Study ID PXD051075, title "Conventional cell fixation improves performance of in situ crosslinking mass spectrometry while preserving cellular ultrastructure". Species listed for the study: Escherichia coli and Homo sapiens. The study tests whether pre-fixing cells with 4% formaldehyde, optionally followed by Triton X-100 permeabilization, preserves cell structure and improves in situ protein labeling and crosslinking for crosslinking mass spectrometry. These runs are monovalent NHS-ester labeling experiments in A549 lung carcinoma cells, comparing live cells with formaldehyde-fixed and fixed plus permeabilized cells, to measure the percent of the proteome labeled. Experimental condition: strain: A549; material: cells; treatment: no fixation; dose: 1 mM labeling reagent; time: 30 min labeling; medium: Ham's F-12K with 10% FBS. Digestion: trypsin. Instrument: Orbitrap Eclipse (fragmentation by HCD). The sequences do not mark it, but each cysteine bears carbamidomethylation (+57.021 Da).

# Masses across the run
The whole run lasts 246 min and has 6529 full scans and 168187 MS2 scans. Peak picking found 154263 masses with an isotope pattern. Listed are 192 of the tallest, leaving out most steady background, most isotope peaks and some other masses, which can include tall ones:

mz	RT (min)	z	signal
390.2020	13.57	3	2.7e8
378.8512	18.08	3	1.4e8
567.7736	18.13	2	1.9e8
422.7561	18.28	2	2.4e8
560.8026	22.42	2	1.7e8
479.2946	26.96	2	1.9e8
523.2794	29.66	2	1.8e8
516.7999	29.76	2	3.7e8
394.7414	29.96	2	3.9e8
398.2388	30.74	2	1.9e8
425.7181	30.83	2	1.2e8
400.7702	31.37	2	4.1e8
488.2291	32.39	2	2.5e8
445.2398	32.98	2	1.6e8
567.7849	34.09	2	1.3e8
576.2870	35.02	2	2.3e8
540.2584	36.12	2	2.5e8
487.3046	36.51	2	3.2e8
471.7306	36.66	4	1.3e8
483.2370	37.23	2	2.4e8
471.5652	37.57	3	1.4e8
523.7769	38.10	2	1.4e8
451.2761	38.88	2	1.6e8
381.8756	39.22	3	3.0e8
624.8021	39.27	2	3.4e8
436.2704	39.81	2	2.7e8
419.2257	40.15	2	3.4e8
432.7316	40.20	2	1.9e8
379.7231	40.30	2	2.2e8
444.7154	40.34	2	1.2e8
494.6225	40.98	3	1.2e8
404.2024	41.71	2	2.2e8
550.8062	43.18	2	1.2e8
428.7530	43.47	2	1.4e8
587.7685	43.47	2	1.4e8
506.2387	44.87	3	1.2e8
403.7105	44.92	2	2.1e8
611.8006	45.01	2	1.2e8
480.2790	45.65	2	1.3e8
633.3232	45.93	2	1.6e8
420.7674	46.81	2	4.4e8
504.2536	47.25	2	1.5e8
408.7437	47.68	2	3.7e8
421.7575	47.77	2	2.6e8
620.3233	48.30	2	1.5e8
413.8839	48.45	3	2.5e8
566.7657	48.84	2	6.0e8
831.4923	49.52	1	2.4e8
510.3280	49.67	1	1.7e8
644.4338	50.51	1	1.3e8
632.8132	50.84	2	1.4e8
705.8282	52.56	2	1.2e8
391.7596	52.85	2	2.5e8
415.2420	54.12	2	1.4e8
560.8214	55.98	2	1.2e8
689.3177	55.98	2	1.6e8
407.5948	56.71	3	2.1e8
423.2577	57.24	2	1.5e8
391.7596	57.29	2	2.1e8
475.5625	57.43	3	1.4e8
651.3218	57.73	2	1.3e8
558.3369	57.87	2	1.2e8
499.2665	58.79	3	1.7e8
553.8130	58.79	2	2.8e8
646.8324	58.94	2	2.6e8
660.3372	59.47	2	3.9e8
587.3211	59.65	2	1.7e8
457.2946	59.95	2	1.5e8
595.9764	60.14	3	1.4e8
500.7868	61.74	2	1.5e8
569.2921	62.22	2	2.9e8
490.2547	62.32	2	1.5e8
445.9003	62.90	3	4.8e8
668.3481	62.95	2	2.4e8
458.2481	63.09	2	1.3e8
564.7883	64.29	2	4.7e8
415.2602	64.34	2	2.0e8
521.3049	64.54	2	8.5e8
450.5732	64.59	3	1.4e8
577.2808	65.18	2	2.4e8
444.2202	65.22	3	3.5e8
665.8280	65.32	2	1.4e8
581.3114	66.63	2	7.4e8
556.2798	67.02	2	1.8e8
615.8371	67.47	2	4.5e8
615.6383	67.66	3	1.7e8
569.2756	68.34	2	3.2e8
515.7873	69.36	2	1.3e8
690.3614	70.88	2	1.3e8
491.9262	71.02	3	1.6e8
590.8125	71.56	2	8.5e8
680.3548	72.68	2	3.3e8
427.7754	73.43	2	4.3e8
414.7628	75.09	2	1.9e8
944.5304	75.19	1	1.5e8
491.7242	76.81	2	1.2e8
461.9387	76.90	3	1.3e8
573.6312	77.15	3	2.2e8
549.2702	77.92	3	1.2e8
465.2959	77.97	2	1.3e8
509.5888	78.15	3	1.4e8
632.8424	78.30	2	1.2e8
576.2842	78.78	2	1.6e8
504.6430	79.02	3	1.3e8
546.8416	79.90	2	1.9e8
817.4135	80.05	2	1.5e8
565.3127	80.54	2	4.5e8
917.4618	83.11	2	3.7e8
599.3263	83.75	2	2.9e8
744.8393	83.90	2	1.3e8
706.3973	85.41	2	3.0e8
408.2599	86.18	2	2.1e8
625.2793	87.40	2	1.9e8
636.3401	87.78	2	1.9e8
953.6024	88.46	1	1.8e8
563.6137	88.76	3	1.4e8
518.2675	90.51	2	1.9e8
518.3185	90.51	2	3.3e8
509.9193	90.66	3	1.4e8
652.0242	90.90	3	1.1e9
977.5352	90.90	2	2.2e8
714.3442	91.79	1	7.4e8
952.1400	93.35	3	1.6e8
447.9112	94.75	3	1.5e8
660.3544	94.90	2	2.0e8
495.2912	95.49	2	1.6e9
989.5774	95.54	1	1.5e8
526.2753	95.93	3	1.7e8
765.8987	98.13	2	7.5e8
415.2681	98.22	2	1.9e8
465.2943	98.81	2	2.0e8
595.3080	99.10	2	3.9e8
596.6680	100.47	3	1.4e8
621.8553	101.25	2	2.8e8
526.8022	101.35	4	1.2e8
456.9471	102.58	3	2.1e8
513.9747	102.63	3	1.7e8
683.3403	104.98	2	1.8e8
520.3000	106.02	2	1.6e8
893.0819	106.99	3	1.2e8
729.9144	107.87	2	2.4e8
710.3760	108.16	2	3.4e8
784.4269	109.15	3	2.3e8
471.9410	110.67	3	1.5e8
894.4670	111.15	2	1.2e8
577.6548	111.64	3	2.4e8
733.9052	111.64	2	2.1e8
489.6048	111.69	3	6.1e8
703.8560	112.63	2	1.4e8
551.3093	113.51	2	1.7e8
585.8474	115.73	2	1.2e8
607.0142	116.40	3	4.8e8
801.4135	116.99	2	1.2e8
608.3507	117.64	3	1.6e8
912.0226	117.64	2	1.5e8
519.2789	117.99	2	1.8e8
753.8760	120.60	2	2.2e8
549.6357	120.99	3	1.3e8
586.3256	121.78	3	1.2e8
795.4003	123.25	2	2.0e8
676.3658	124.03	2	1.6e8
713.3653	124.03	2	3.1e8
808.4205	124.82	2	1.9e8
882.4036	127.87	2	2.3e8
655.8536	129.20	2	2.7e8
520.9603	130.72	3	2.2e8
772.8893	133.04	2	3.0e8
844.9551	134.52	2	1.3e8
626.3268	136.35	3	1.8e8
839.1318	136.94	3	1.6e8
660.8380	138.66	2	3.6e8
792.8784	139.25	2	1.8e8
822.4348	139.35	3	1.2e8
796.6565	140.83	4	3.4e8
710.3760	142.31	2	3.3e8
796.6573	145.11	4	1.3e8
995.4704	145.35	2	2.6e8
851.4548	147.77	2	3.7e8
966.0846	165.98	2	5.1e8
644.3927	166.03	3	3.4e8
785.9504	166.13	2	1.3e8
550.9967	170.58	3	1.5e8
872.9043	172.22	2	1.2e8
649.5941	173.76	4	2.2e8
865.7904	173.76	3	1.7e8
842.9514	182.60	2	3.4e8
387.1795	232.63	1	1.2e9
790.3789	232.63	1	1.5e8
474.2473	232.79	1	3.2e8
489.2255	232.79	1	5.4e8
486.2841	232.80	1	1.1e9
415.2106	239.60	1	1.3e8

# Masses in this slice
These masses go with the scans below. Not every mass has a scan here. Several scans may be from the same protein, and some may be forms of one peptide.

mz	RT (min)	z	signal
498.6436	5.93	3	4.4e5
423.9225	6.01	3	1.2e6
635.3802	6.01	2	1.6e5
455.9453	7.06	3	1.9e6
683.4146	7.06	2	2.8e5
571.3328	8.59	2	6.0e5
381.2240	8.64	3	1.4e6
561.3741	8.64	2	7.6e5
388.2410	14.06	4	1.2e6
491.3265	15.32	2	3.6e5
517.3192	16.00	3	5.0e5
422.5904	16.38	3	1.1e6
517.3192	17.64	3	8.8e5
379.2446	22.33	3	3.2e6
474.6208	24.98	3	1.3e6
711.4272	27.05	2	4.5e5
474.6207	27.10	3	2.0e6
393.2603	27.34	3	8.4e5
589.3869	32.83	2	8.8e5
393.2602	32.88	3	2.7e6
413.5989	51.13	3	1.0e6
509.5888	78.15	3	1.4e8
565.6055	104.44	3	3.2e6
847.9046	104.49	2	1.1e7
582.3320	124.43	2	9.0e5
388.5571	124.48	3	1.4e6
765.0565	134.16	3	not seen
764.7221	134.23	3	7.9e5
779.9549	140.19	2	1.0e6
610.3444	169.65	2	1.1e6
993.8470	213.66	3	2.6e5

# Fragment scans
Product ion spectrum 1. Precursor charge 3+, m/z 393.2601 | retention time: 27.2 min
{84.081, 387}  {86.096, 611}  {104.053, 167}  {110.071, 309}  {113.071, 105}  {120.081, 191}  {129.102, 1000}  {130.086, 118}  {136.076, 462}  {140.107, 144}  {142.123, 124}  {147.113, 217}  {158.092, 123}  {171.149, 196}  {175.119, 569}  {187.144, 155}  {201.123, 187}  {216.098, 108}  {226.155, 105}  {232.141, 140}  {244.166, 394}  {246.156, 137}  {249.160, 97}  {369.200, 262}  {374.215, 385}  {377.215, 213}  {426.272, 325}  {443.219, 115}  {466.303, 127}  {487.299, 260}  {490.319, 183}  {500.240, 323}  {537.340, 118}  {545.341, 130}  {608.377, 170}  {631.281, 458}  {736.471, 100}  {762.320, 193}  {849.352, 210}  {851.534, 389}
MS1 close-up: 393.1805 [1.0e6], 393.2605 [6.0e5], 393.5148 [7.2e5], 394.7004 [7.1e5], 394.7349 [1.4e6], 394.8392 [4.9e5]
Possible identities:
* VVKPK[Propionyl]K[Propionyl]AAPK - very low, 35%
Peak identities: 84.081 = imm(K-NH3); 129.102 = y1-H2O; 130.086 = y1-NH3; 147.113 = y1; 171.149 = a2; 226.155 = y2-H2O; 244.166 = y2; 426.272 = y7++; 490.319 = y8++; 851.534 = y7

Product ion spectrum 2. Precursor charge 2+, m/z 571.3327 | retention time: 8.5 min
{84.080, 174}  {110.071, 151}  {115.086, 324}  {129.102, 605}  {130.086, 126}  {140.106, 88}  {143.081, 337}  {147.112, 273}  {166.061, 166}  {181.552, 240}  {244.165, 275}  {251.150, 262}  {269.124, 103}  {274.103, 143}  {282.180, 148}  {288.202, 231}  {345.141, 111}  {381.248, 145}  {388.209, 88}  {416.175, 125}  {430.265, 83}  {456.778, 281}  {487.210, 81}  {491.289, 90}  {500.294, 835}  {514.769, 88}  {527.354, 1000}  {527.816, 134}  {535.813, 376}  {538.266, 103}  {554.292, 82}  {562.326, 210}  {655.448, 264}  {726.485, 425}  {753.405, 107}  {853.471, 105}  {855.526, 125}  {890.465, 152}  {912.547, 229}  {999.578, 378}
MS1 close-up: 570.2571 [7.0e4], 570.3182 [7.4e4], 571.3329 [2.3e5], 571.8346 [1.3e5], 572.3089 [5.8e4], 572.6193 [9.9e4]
Possible identities:
* AASGEAKPK[Propionyl]VK - fairly high, 85%
Peak identities: 84.080 = imm(K-NH3); 115.086 = a2; 129.102 = y1-H2O; 130.086 = y1-NH3; 143.081 = b2; 147.112 = y1; 269.124 = b4-H2O; 274.103 = SGE internal; 282.180 = PK[Propionyl] internal; 345.141 = ASGE internal; 381.248 = PK[Propionyl]V internal; 416.175 = b5; 456.778 = y8++; 487.210 = b6; 491.289 = y9-H2O++; 500.294 = y9++; 527.354 = y4; 535.813 = y10++; 562.326 = precursor-H2O++; 655.448 = y5; 726.485 = y6; 855.526 = y7; 912.547 = y8; 999.578 = y9

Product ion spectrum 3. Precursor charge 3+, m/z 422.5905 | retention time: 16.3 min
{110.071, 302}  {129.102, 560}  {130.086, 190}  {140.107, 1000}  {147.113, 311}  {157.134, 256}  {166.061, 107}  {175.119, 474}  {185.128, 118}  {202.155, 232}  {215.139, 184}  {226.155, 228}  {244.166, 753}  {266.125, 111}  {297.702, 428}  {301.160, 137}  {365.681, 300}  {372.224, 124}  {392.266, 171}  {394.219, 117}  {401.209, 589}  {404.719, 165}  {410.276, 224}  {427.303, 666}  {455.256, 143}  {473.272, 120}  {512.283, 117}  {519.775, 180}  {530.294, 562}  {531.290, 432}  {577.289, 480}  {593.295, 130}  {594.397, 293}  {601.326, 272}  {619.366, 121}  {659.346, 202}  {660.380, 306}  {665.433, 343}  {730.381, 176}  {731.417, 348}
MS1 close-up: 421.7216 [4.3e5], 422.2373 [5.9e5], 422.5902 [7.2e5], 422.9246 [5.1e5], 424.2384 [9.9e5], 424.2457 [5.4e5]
Possible identities:
* K[Propionyl]PKK[Propionyl]AAGGATPK - medium, 75%
* KPK[Propionyl]K[Propionyl]AAGGATPK - very low, 10%
Peak identities for the first candidate: 129.102 = y1-H2O; 130.086 = y1-NH3; 147.113 = y1; 157.134 = a1; 226.155 = y2-H2O; 244.166 = y2; 297.702 = b4++; 392.266 = b3-H2O; 410.276 = b3; 473.272 = y5; 512.283 = y6-H2O; 530.294 = y6; 594.397 = b4; 601.326 = y7; 665.433 = b5

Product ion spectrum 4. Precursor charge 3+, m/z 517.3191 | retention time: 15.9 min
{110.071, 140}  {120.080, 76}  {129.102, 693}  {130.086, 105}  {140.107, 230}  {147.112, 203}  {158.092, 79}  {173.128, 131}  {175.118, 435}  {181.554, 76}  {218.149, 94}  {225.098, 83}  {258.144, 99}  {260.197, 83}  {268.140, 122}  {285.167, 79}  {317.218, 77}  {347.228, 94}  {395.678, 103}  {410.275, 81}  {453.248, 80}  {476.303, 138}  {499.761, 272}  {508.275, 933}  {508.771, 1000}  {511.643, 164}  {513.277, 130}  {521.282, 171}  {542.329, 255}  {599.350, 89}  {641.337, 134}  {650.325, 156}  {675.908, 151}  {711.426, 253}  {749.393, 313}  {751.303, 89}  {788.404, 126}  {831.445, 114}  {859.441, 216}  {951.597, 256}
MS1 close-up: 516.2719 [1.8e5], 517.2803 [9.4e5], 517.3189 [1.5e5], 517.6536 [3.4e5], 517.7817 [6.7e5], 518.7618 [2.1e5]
Possible identities:
* KAGGTK[Propionyl]PK[Propionyl]KPVGAAK - very low, 15%
* KAGGTK[Propionyl]PKK[Propionyl]PVGAAK - very low, 15%
Peak identities for the first candidate: 120.080 = b3-H2O++; 129.102 = y1-H2O; 130.086 = y1-NH3; 147.112 = y1; 218.149 = y2; 410.275 = PK[Propionyl]K internal; 476.303 = y9++; 511.643 = precursor-NH3+++; 542.329 = y6; 599.350 = b6; 675.908 = y13++; 711.426 = y14++; 951.597 = y9

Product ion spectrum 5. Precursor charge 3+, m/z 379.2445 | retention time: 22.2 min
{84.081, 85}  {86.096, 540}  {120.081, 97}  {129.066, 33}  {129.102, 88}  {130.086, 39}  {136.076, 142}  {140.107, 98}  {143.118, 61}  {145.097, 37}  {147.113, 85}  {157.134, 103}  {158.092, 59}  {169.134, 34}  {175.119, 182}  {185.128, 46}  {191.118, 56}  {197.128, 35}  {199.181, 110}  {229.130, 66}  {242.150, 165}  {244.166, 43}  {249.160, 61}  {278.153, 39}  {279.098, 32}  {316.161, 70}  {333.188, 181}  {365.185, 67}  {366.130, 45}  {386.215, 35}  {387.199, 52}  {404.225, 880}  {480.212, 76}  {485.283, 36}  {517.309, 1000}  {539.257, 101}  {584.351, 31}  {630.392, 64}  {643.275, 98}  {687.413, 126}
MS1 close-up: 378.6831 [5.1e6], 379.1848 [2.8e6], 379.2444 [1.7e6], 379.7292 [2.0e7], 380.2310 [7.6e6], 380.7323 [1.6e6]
Possible identities: not identified

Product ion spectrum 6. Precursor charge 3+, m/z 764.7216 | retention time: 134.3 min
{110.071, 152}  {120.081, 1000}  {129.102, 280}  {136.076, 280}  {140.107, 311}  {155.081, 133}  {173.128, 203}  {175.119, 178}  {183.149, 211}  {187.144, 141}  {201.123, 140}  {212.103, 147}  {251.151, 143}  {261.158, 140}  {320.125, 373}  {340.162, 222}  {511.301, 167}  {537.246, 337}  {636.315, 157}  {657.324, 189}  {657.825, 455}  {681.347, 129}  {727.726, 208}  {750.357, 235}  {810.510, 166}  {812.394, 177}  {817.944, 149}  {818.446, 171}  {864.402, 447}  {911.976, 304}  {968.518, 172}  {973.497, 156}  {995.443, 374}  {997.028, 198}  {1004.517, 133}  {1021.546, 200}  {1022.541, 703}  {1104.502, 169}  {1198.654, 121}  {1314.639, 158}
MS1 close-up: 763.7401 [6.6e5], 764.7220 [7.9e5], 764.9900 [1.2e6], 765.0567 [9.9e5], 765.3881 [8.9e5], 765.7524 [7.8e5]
Possible identities:
* LKDGK[Propionyl]LVVECVMNNVTCTR - very low, 25%
* LK[Propionyl]DGKLVVECVMNNVTCTR - very low, 15%
Peak identities for the first candidate: 175.119 = y1; 511.301 = b9-NH3++; 537.246 = y4; 636.315 = y5; 750.357 = y6; 810.510 = b7; 864.402 = y7; 995.443 = y8; 1198.654 = b10

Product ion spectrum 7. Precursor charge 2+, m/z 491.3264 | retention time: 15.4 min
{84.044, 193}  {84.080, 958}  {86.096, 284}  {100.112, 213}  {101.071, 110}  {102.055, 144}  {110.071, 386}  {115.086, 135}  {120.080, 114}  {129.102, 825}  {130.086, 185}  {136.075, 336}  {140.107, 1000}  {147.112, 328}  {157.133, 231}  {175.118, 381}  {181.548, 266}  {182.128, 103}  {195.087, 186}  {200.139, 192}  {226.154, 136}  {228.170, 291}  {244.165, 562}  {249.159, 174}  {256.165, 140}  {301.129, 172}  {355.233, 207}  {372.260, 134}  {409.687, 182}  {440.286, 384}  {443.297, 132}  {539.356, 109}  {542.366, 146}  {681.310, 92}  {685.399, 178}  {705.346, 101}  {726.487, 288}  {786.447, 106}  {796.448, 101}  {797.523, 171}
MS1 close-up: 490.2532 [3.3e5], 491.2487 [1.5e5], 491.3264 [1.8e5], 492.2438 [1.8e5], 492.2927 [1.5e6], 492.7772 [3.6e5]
Possible identities:
* K[Propionyl]AK[Propionyl]VAKPK - fairly high, 85%
Peak identities: 84.080 = imm(K-NH3); 129.102 = y1-H2O; 130.086 = y1-NH3; 147.112 = y1; 157.133 = a1; 226.154 = y2-H2O; 228.170 = a2; 244.165 = y2; 256.165 = b2; 355.233 = y3-NH3; 372.260 = y3; 440.286 = b3; 443.297 = y4; 539.356 = b4; 542.366 = y5; 726.487 = y6; 797.523 = y7

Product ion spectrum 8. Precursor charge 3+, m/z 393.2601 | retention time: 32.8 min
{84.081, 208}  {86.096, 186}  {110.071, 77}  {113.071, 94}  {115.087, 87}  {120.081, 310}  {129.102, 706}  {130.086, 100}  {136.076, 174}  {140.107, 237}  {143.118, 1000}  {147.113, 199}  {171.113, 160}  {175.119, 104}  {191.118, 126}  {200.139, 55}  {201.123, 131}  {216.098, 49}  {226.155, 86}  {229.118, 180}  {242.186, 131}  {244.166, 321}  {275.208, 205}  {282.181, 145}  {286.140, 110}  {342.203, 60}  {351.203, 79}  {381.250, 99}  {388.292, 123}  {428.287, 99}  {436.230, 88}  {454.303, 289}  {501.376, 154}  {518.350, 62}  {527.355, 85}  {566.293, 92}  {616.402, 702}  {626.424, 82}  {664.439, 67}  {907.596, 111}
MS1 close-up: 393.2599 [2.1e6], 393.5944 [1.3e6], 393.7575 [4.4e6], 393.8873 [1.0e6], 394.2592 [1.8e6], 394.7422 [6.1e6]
Possible identities:
* AAKPK[Propionyl]VVK[Propionyl]PK - fairly high, 90%
Peak identities: 84.081 = imm(K-NH3); 115.087 = a2; 129.102 = y1-H2O; 130.086 = y1-NH3; 147.113 = y1; 226.155 = y2-H2O; 244.166 = y2; 351.203 = b4-NH3; 381.250 = PK[Propionyl]V internal; 428.287 = y3; 454.303 = y7++; 518.350 = y8++; 527.355 = y4; 626.424 = y5; 664.439 = PK[Propionyl]VVK[Propionyl] internal; 907.596 = y7

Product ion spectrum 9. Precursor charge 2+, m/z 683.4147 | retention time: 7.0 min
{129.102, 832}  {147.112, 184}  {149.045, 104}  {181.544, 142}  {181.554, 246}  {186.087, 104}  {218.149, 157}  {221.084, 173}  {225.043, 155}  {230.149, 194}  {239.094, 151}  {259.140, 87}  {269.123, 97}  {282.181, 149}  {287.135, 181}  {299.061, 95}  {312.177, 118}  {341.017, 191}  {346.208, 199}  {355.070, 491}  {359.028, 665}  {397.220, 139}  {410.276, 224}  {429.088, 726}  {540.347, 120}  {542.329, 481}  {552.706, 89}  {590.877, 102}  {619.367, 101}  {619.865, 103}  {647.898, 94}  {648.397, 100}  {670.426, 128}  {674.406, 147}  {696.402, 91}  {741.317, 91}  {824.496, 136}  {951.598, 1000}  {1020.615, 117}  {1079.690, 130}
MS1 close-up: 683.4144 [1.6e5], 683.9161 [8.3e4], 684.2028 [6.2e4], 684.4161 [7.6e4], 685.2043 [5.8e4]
Possible identities:
* AGGTKPK[Propionyl]KPVGAAK - fairly high, 90%
Peak identities: 129.102 = y1-H2O; 147.112 = y1; 186.087 = b3; 218.149 = y2; 230.149 = TK internal; 259.140 = a4; 269.123 = b4-H2O; 282.181 = PK[Propionyl] internal; 287.135 = b4; 346.208 = y4; 397.220 = b5-H2O; 410.276 = KPK[Propionyl] internal; 540.347 = y10++; 542.329 = y6; 590.877 = y11++; 647.898 = y13++; 648.397 = y13++ M+1; 670.426 = y7; 674.406 = precursor-H2O++; 696.402 = b7; 824.496 = b8; 951.598 = y9; 1020.615 = b10; 1079.690 = y10

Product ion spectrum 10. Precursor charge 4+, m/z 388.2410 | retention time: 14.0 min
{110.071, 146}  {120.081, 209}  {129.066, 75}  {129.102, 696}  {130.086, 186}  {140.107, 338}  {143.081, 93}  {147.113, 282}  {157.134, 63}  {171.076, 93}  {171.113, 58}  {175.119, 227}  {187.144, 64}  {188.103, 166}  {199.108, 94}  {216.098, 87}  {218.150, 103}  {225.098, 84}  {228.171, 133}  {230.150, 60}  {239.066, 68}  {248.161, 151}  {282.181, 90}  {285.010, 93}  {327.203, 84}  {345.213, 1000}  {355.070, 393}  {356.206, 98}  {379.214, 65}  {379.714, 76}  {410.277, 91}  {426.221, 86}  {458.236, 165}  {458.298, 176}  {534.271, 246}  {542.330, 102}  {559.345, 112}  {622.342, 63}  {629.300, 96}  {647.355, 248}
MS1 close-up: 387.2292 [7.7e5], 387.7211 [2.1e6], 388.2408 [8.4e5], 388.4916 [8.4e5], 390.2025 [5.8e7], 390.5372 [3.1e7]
Possible identities:
* K[Propionyl]AGGTKPK[Propionyl]KPVGAAK - very low, 10%
* K[Propionyl]AGGTKPKK[Propionyl]PVGAAK - very low, 10%
* K[Propionyl]AGGTK[Propionyl]PKKPVGAAK - very low, 5%
Peak identities for the first candidate: 129.102 = y1-H2O; 130.086 = y1-NH3; 147.113 = y1; 157.134 = a1; 218.150 = y2; 228.171 = a2; 327.203 = y7-NH3++; 542.330 = y6

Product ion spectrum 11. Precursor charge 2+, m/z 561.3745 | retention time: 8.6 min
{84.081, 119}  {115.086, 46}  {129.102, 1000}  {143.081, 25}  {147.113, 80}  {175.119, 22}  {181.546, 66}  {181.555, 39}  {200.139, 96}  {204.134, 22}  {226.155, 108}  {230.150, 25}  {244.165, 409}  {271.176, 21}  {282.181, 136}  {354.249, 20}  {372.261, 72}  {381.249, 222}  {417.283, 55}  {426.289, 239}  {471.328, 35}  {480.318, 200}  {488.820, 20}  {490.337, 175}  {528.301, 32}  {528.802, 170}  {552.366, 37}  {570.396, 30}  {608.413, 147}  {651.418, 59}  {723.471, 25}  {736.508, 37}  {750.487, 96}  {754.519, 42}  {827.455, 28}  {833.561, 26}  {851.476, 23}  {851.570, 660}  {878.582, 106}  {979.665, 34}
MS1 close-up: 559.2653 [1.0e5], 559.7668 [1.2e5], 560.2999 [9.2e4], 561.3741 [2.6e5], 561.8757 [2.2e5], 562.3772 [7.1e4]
Relative to scan 8, the neutral mass is about 56.02 Da lighter. The peaks in common include scan 8's y1 and y2. Moved by the same mass, divided by the ion's charge: scan 8's y3 to 372.261, y4 to 471.328, y5 to 570.396, y7 to 851.570, y7++ to 426.289.
Possible identities:
* AAKPK[Propionyl]VVKPK - fairly high, 90%
Peak identities: 84.081 = imm(K-NH3); 115.086 = a2; 129.102 = y1-H2O; 143.081 = b2; 147.113 = y1; 200.139 = AK internal; 226.155 = y2-H2O; 244.165 = y2; 271.176 = b3; 282.181 = PK[Propionyl] internal; 354.249 = y3-H2O; 372.261 = y3; 381.249 = PK[Propionyl]V internal; 426.289 = y7++; 471.328 = y4; 480.318 = PK[Propionyl]VV internal; 490.337 = y8++; 552.366 = precursor-H2O++; 570.396 = y5; 608.413 = PK[Propionyl]VVK internal; 651.418 = b6; 750.487 = b7; 754.519 = y6; 851.570 = y7; 878.582 = b8; 979.665 = y8

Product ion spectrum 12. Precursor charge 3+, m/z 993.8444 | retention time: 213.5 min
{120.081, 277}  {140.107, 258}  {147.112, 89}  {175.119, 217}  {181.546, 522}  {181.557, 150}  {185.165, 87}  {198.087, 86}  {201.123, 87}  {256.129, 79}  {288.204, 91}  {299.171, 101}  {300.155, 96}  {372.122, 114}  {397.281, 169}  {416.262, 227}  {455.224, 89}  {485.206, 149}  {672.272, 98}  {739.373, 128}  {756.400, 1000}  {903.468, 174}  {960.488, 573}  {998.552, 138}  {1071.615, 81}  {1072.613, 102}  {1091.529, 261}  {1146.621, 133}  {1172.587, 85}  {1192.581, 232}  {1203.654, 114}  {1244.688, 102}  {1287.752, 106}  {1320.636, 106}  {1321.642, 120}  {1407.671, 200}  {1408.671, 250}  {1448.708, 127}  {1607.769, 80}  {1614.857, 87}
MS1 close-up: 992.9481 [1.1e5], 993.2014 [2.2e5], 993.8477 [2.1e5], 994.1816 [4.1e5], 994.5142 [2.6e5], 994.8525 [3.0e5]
Possible identities:
* VLK[Propionyl]NSSLAEFVQSLSQTMGFPQDQIR - fairly high, 90%
Peak identities: 120.081 = imm(F); 175.119 = y1; 185.165 = a2; 201.123 = SL internal; 288.204 = y2; 299.171 = K[Propionyl]N internal; 397.281 = b3; 416.262 = y3; 739.373 = y6-NH3; 756.400 = y6; 903.468 = y7; 960.488 = y8; 998.552 = b9; 1091.529 = y9; 1192.581 = y10; 1244.688 = b11; 1320.636 = y11; 1321.642 = y11 M+1; 1407.671 = y12; 1408.671 = y12 M+1

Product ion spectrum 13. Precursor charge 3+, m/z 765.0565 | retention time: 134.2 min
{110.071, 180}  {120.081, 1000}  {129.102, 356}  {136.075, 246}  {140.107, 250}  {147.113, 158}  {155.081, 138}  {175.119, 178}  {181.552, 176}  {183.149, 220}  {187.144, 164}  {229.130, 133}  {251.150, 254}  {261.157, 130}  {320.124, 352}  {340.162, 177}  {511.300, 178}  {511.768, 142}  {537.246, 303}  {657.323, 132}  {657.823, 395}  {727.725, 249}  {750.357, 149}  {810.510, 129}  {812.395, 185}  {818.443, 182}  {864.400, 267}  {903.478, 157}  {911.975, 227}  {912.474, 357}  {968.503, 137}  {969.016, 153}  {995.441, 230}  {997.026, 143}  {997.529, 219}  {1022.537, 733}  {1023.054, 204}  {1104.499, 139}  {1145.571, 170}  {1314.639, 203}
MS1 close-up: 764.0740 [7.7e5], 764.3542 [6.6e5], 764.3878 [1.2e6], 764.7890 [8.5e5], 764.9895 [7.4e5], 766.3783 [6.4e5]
Possible identities:
* LKDGK[Propionyl]LVVECVMNNVTCTR isolated at M+1 - very low, 25%
* LK[Propionyl]DGKLVVECVMNNVTCTR isolated at M+1 - very low, 15%
Peak identities for the first candidate: 175.119 = y1; 511.300 = b9-NH3++; 537.246 = y4; 750.357 = y6; 810.510 = b7; 864.400 = y7; 995.441 = y8

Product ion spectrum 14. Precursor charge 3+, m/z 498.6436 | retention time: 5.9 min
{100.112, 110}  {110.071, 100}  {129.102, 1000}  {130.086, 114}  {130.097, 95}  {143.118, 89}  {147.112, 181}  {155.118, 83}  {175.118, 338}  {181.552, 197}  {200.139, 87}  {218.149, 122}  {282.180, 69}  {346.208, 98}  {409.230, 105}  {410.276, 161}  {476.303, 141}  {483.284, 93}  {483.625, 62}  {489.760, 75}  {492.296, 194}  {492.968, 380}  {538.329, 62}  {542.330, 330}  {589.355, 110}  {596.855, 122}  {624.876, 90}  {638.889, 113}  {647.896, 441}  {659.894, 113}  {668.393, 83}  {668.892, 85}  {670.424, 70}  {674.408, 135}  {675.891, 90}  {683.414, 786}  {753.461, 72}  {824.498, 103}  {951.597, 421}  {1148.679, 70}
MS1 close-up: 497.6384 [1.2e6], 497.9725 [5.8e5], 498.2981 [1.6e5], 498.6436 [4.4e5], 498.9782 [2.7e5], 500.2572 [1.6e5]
Compared with scan 9, this peptide measures about 128.09 Da heavier. Shared peaks include that scan's y1, y2, y4, y6, y7, y9 and y13++. Moved by the same mass: scan 9's b7 to 824.498 (b8 here).
Possible identities:
* KAGGTKPK[Propionyl]KPVGAAK - fairly high, 90%
Peak identities: 129.102 = y1-H2O; 130.086 = y1-NH3; 147.112 = y1; 200.139 = b2; 218.149 = y2; 282.180 = PK[Propionyl] internal; 346.208 = y4; 410.276 = KPK[Propionyl] internal; 476.303 = y9++; 492.968 = precursor-NH3+++; 542.330 = y6; 638.889 = b13++; 647.896 = y13++; 670.424 = y7; 674.408 = b14++; 683.414 = y14++; 824.498 = b8; 951.597 = y9

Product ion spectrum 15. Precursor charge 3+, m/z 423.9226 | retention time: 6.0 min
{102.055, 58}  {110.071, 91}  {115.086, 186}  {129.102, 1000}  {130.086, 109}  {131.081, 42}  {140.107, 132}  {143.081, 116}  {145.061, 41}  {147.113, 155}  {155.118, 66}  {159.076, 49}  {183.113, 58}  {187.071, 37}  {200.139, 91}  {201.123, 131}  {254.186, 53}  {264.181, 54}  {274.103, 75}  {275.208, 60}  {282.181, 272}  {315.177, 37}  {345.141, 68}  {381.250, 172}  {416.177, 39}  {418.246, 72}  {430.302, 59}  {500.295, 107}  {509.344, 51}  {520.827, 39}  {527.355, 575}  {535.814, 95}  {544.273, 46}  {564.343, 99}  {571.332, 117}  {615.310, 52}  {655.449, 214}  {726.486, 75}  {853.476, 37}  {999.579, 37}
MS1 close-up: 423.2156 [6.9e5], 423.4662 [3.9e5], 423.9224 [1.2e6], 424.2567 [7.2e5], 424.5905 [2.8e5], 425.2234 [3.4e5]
Against scan 2, this peptide measures about 128.10 Da heavier. Shared peaks include scan 2's y1, y4, y5, y6, y9, y9++ and y10++. Moved by the same mass: scan 2's b5 to 544.273 (b6 here), b6 to 615.310 (b7 here).
Possible identities:
* KAASGEAKPK[Propionyl]VK - fairly high, 85%
Peak identities: 102.055 = imm(E); 129.102 = y1-H2O; 130.086 = y1-NH3; 147.113 = y1; 183.113 = b2-NH3; 200.139 = b2; 264.181 = y4++; 274.103 = SGE internal; 345.141 = ASGE internal; 381.250 = PK[Propionyl]V internal; 418.246 = precursor-NH3+++; 430.302 = y3; 500.295 = y9++; 509.344 = y4-H2O; 527.355 = y4; 535.814 = y10++; 544.273 = b6; 571.332 = y11++; 615.310 = b7; 655.449 = y5; 726.486 = y6; 999.579 = y9

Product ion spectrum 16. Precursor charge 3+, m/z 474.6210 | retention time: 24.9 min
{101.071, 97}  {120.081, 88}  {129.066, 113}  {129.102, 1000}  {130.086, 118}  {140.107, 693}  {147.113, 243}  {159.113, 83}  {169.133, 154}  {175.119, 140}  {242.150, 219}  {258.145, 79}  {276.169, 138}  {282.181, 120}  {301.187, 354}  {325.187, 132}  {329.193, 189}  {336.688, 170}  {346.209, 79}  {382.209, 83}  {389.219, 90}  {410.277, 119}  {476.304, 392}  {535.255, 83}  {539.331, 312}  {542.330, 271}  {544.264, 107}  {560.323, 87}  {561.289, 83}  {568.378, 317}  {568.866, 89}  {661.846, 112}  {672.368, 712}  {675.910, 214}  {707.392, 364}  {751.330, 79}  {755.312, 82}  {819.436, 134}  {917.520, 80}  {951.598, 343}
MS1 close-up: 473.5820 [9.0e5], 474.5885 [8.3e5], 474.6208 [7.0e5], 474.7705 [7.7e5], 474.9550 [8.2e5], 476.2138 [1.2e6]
Possible identities:
* AGGTK[Propionyl]PK[Propionyl]KPVGAAK - very low, 25%
* AGGTK[Propionyl]PKK[Propionyl]PVGAAK - very low, 15%
Peak identities for the first candidate: 101.071 = a2; 129.066 = b2; 129.102 = y1-H2O; 130.086 = y1-NH3; 147.113 = y1; 325.187 = PVGA internal; 346.209 = y4; 410.277 = PK[Propionyl]K internal; 476.304 = y9++; 542.330 = y6; 675.910 = y13++; 951.598 = y9

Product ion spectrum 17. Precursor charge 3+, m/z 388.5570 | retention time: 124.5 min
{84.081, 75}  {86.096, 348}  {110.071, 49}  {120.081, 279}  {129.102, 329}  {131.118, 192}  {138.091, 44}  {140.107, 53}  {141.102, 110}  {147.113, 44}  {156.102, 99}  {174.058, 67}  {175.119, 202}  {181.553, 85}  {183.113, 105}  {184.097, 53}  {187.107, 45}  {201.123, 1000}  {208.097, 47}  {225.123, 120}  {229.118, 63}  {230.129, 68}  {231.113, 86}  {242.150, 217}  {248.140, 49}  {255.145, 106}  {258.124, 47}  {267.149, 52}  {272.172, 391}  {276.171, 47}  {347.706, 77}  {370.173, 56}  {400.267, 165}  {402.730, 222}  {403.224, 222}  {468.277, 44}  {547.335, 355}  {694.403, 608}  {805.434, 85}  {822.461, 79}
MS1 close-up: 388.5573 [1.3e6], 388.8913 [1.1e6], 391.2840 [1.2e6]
Possible identities:
* DLLQFFKPR - high, 99%
Peak identities: 84.081 = imm(K-NH3); 86.096 = imm(L/I); 120.081 = imm(F); 175.119 = y1; 201.123 = a2; 229.118 = b2; 242.150 = LQ internal; 255.145 = y2-NH3; 272.172 = y2; 276.171 = FK internal; 347.706 = y5++; 400.267 = y3; 403.224 = y6-NH3++; 468.277 = y7++; 547.335 = y4; 694.403 = y5; 805.434 = y6-NH3; 822.461 = y6

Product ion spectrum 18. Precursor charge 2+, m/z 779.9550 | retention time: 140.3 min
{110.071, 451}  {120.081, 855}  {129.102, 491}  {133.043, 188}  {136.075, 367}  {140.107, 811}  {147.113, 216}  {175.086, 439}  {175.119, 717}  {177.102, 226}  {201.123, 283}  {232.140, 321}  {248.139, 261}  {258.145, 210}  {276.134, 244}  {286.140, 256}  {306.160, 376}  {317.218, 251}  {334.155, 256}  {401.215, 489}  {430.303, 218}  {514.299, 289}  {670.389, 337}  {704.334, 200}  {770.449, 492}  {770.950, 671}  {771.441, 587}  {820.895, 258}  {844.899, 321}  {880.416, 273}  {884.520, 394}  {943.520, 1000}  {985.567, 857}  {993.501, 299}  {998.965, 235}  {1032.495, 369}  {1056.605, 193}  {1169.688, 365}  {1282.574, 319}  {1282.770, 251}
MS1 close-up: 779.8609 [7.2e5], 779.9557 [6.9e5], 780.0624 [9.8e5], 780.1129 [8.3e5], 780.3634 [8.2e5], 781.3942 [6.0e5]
Possible identities:
* QFLK[Propionyl]TLTGVLPER isolated at M+1 - fairly high, 90%
Peak identities: 120.081 = imm(F); 175.119 = y1; 248.139 = a2; 258.145 = TGV internal; 276.134 = b2; 401.215 = y3; 514.299 = y4; 670.389 = y6; 770.449 = precursor-H2O++; 770.950 = precursor-H2O++ M+1; 771.441 = y7; 884.520 = y8; 985.567 = y9; 1169.688 = y10; 1282.770 = y11

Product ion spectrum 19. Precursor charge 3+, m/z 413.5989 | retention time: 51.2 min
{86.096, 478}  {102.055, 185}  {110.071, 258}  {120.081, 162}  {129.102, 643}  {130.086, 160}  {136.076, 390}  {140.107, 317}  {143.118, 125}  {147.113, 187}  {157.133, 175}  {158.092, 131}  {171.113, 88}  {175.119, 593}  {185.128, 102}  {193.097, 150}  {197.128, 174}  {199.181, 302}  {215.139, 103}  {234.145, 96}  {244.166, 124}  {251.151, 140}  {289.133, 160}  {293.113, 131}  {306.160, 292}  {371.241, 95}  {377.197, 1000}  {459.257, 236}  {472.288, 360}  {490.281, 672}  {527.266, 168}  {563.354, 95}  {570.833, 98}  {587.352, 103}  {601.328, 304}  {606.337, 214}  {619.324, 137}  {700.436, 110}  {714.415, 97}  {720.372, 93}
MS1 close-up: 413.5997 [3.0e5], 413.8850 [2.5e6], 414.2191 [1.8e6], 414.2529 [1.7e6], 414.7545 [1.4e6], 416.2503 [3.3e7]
Possible identities:
* LGALK[Propionyl]LKPNTK - medium, 70%
Peak identities: 86.096 = imm(L/I); 129.102 = y1-H2O; 130.086 = y1-NH3; 143.118 = a2; 147.113 = y1; 171.113 = b2; 459.257 = y4; 563.354 = y10++; 587.352 = y5; 700.436 = y6

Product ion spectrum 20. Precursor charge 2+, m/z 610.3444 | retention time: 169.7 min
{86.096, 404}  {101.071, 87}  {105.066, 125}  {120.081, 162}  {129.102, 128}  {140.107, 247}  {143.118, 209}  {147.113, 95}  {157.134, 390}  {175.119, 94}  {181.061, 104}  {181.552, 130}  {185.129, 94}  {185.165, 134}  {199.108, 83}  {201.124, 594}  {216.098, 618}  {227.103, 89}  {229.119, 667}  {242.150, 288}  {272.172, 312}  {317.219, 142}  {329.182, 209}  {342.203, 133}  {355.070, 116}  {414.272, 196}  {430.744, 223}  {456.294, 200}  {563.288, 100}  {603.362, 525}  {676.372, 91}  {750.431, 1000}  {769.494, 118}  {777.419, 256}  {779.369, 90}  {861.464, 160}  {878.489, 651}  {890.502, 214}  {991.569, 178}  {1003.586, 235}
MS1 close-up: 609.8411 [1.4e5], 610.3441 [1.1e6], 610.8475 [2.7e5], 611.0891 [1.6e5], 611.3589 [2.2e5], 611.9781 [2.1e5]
Against scan 17, the neutral mass is about 56.03 Da heavier. Recurring here: scan 17's b2, y1 and y2. Moved by the same mass: that scan's y3 to 456.294, y4 to 603.362, y5 to 750.431, y6 to 878.489.
Possible identities:
* DLLQFFK[Propionyl]PR - fairly high, 90%
Peak identities: 86.096 = imm(L/I); 101.071 = imm(Q); 120.081 = imm(F); 175.119 = y1; 201.124 = a2; 229.119 = b2; 242.150 = LQ internal; 272.172 = y2; 342.203 = b3; 456.294 = y3; 603.362 = y4; 750.431 = y5; 861.464 = y6-NH3; 878.489 = y6; 991.569 = y7

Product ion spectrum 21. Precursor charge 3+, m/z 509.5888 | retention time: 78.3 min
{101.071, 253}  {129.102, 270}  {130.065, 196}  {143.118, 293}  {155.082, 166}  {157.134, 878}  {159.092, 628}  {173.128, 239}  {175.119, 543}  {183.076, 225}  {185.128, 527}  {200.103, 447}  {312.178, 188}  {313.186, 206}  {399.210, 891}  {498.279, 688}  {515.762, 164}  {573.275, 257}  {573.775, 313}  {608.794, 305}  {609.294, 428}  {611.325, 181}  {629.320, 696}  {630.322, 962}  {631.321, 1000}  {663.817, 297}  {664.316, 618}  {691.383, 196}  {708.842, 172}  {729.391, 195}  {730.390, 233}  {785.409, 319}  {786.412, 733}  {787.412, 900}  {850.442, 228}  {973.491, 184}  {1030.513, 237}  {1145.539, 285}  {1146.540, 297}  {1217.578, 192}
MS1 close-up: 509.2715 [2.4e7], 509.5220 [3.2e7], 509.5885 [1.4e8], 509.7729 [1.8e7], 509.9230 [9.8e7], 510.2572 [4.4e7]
Possible identities: unknown

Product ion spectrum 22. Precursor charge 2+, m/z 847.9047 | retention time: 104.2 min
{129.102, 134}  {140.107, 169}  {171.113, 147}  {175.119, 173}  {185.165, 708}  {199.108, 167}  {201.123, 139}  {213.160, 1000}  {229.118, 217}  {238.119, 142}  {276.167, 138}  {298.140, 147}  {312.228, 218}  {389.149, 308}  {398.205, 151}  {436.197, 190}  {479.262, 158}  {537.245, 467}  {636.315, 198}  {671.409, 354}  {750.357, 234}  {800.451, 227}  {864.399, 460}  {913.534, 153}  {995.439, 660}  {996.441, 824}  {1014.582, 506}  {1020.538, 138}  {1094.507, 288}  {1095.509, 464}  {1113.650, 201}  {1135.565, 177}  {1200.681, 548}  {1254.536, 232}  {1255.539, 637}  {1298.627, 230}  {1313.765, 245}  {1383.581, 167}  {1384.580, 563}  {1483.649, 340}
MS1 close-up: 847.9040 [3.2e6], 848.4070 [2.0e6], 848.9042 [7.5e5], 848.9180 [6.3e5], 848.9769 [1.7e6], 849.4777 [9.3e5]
Possible identities:
* LVVECVMNNVTCTR - high, 99%
Peak identities: 175.119 = y1; 185.165 = a2; 201.123 = VT internal; 213.160 = b2; 229.118 = VE internal; 276.167 = y2; 312.228 = b3; 389.149 = VEC internal; 436.197 = y3; 537.245 = y4; 636.315 = y5; 750.357 = y6; 864.399 = y7; 995.439 = y8; 996.441 = y8 M+1; 1094.507 = y9; 1254.536 = y10; 1383.581 = y11

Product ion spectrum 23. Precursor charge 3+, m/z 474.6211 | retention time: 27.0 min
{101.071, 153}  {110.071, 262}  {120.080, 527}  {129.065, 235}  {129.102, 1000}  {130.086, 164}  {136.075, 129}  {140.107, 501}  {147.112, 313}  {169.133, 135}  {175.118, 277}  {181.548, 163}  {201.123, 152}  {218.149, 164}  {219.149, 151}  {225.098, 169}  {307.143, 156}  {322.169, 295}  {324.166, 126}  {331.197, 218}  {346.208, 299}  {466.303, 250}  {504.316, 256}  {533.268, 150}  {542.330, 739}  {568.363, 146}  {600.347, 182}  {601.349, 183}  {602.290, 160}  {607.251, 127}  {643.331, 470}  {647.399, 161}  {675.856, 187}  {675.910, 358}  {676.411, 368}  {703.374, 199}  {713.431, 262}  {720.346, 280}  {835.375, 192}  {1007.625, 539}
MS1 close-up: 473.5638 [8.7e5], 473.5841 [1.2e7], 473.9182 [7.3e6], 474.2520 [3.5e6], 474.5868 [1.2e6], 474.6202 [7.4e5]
Against scan 9, the neutral mass is about 56.03 Da heavier. Shared peaks include scan 9's y1, y2, y4 and y6. Moved by the same mass, divided by the ion's charge: scan 9's y9 to 1007.625, y10++ to 568.363, y13++ to 675.910.
Possible identities:
* AGGTKPK[Propionyl]K[Propionyl]PVGAAK - fairly high, 85%
Peak identities: 101.071 = a2; 129.065 = b2; 129.102 = y1-H2O; 130.086 = y1-NH3; 147.112 = y1; 201.123 = y2-NH3; 218.149 = y2; 346.208 = y4; 466.303 = PK[Propionyl]K[Propionyl] internal; 504.316 = y9++; 542.330 = y6; 568.363 = y10++; 647.399 = y12++; 675.910 = y13++; 676.411 = y13++ M+1; 1007.625 = y9

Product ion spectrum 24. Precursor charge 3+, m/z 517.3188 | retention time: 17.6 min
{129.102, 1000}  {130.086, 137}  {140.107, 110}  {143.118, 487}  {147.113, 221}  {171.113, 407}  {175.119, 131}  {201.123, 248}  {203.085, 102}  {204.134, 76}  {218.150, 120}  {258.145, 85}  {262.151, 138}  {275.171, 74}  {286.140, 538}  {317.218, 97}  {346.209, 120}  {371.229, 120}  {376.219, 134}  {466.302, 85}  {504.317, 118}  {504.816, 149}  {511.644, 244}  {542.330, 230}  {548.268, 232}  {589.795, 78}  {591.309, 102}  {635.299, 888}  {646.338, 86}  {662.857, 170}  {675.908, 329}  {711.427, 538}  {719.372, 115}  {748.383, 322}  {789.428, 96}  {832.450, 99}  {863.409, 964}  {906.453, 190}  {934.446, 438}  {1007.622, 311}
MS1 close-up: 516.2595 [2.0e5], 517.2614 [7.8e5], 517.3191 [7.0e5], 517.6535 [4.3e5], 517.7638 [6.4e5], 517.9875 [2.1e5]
Relative to scan 14, the neutral mass is about 56.03 Da heavier. The peaks in common include that scan's y1, y2, y4 and y6. Shifted by that mass, divided by the ion's charge: that scan's y9 to 1007.622, y9++ to 504.317, y13++ to 675.908, y14++ to 711.427.
Possible identities:
* KAGGTKPK[Propionyl]K[Propionyl]PVGAAK - fairly high, 85%
Peak identities: 129.102 = y1-H2O; 130.086 = y1-NH3; 147.113 = y1; 201.123 = y2-NH3; 218.150 = y2; 346.209 = y4; 466.302 = PK[Propionyl]K[Propionyl] internal; 504.317 = y9++; 504.816 = b9++; 511.644 = precursor-NH3+++; 542.330 = y6; 675.908 = y13++; 711.427 = y14++; 1007.622 = y9

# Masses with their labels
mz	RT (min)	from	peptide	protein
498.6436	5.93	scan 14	KAGGTKPK[Propionyl]KPVGAAK	H1-2
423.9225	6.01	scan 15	KAASGEAKPK[Propionyl]VK	H1-2
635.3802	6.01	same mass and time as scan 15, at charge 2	KAASGEAKPK[Propionyl]VK	H1-2
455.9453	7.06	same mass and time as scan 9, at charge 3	AGGTKPK[Propionyl]KPVGAAK	H1-2
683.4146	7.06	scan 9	AGGTKPK[Propionyl]KPVGAAK	H1-2
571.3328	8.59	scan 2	AASGEAKPK[Propionyl]VK	H1-2
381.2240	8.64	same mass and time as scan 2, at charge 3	AASGEAKPK[Propionyl]VK	H1-2
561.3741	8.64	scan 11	AAKPK[Propionyl]VVKPK	H1-2
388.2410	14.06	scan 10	K[Propionyl]AGGTKPK[Propionyl]KPVGAAK (only a guess)	H1-2, if the peptide is right
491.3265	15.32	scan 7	K[Propionyl]AK[Propionyl]VAKPK	H1-2
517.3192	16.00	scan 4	KAGGTK[Propionyl]PK[Propionyl]KPVGAAK (only a guess)	H1-2, if the peptide is right
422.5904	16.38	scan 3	K[Propionyl]PKK[Propionyl]AAGGATPK (site uncertain)	H1-2
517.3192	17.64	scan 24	KAGGTKPK[Propionyl]K[Propionyl]PVGAAK	H1-2
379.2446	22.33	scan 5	no label	-
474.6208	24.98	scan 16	AGGTK[Propionyl]PK[Propionyl]KPVGAAK (only a guess)	H1-2, if the peptide is right
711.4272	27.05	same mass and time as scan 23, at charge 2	AGGTKPK[Propionyl]K[Propionyl]PVGAAK	H1-2
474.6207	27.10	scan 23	AGGTKPK[Propionyl]K[Propionyl]PVGAAK	H1-2
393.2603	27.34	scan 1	VVKPK[Propionyl]K[Propionyl]AAPK (only a guess)	H1-2, if the peptide is right
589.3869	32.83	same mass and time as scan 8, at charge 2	AAKPK[Propionyl]VVK[Propionyl]PK	H1-2
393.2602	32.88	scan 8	AAKPK[Propionyl]VVK[Propionyl]PK	H1-2
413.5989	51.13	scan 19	LGALK[Propionyl]LKPNTK (uncertain)	UBLCP1, if the peptide is right
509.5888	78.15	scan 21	no label	-
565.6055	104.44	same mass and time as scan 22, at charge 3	LVVECVMNNVTCTR	FABP5
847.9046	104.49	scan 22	LVVECVMNNVTCTR	FABP5
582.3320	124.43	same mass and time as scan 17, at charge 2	DLLQFFKPR	USP7
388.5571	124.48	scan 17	DLLQFFKPR	USP7
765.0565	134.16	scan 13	LKDGK[Propionyl]LVVECVMNNVTCTR isolated at M+1 (only a guess)	FABP5, if the peptide is right
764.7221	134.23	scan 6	LKDGK[Propionyl]LVVECVMNNVTCTR (only a guess)	FABP5, if the peptide is right
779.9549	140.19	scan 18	QFLK[Propionyl]TLTGVLPER isolated at M+1	UBLCP1
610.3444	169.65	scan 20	DLLQFFK[Propionyl]PR	USP7
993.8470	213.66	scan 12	VLK[Propionyl]NSSLAEFVQSLSQTMGFPQDQIR	USP7

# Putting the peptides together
- Scans 2, 3, 7, 8, 9, 11, 14, 15, 23 and 24: 7 peptides of Histone H1.2 (H1-2, P16403). These scans cover residues 110-148, 176-183 and 197-206 of its 213 residues. Scans 1, 4, 10 and 16 may belong here too.
- Scans 12, 17 and 20: 2 peptides of Ubiquitin carboxyl-terminal hydrolase 7 (USP7, Q93009). These scans cover residues 596-621 and 863-871 of its 1102 residues.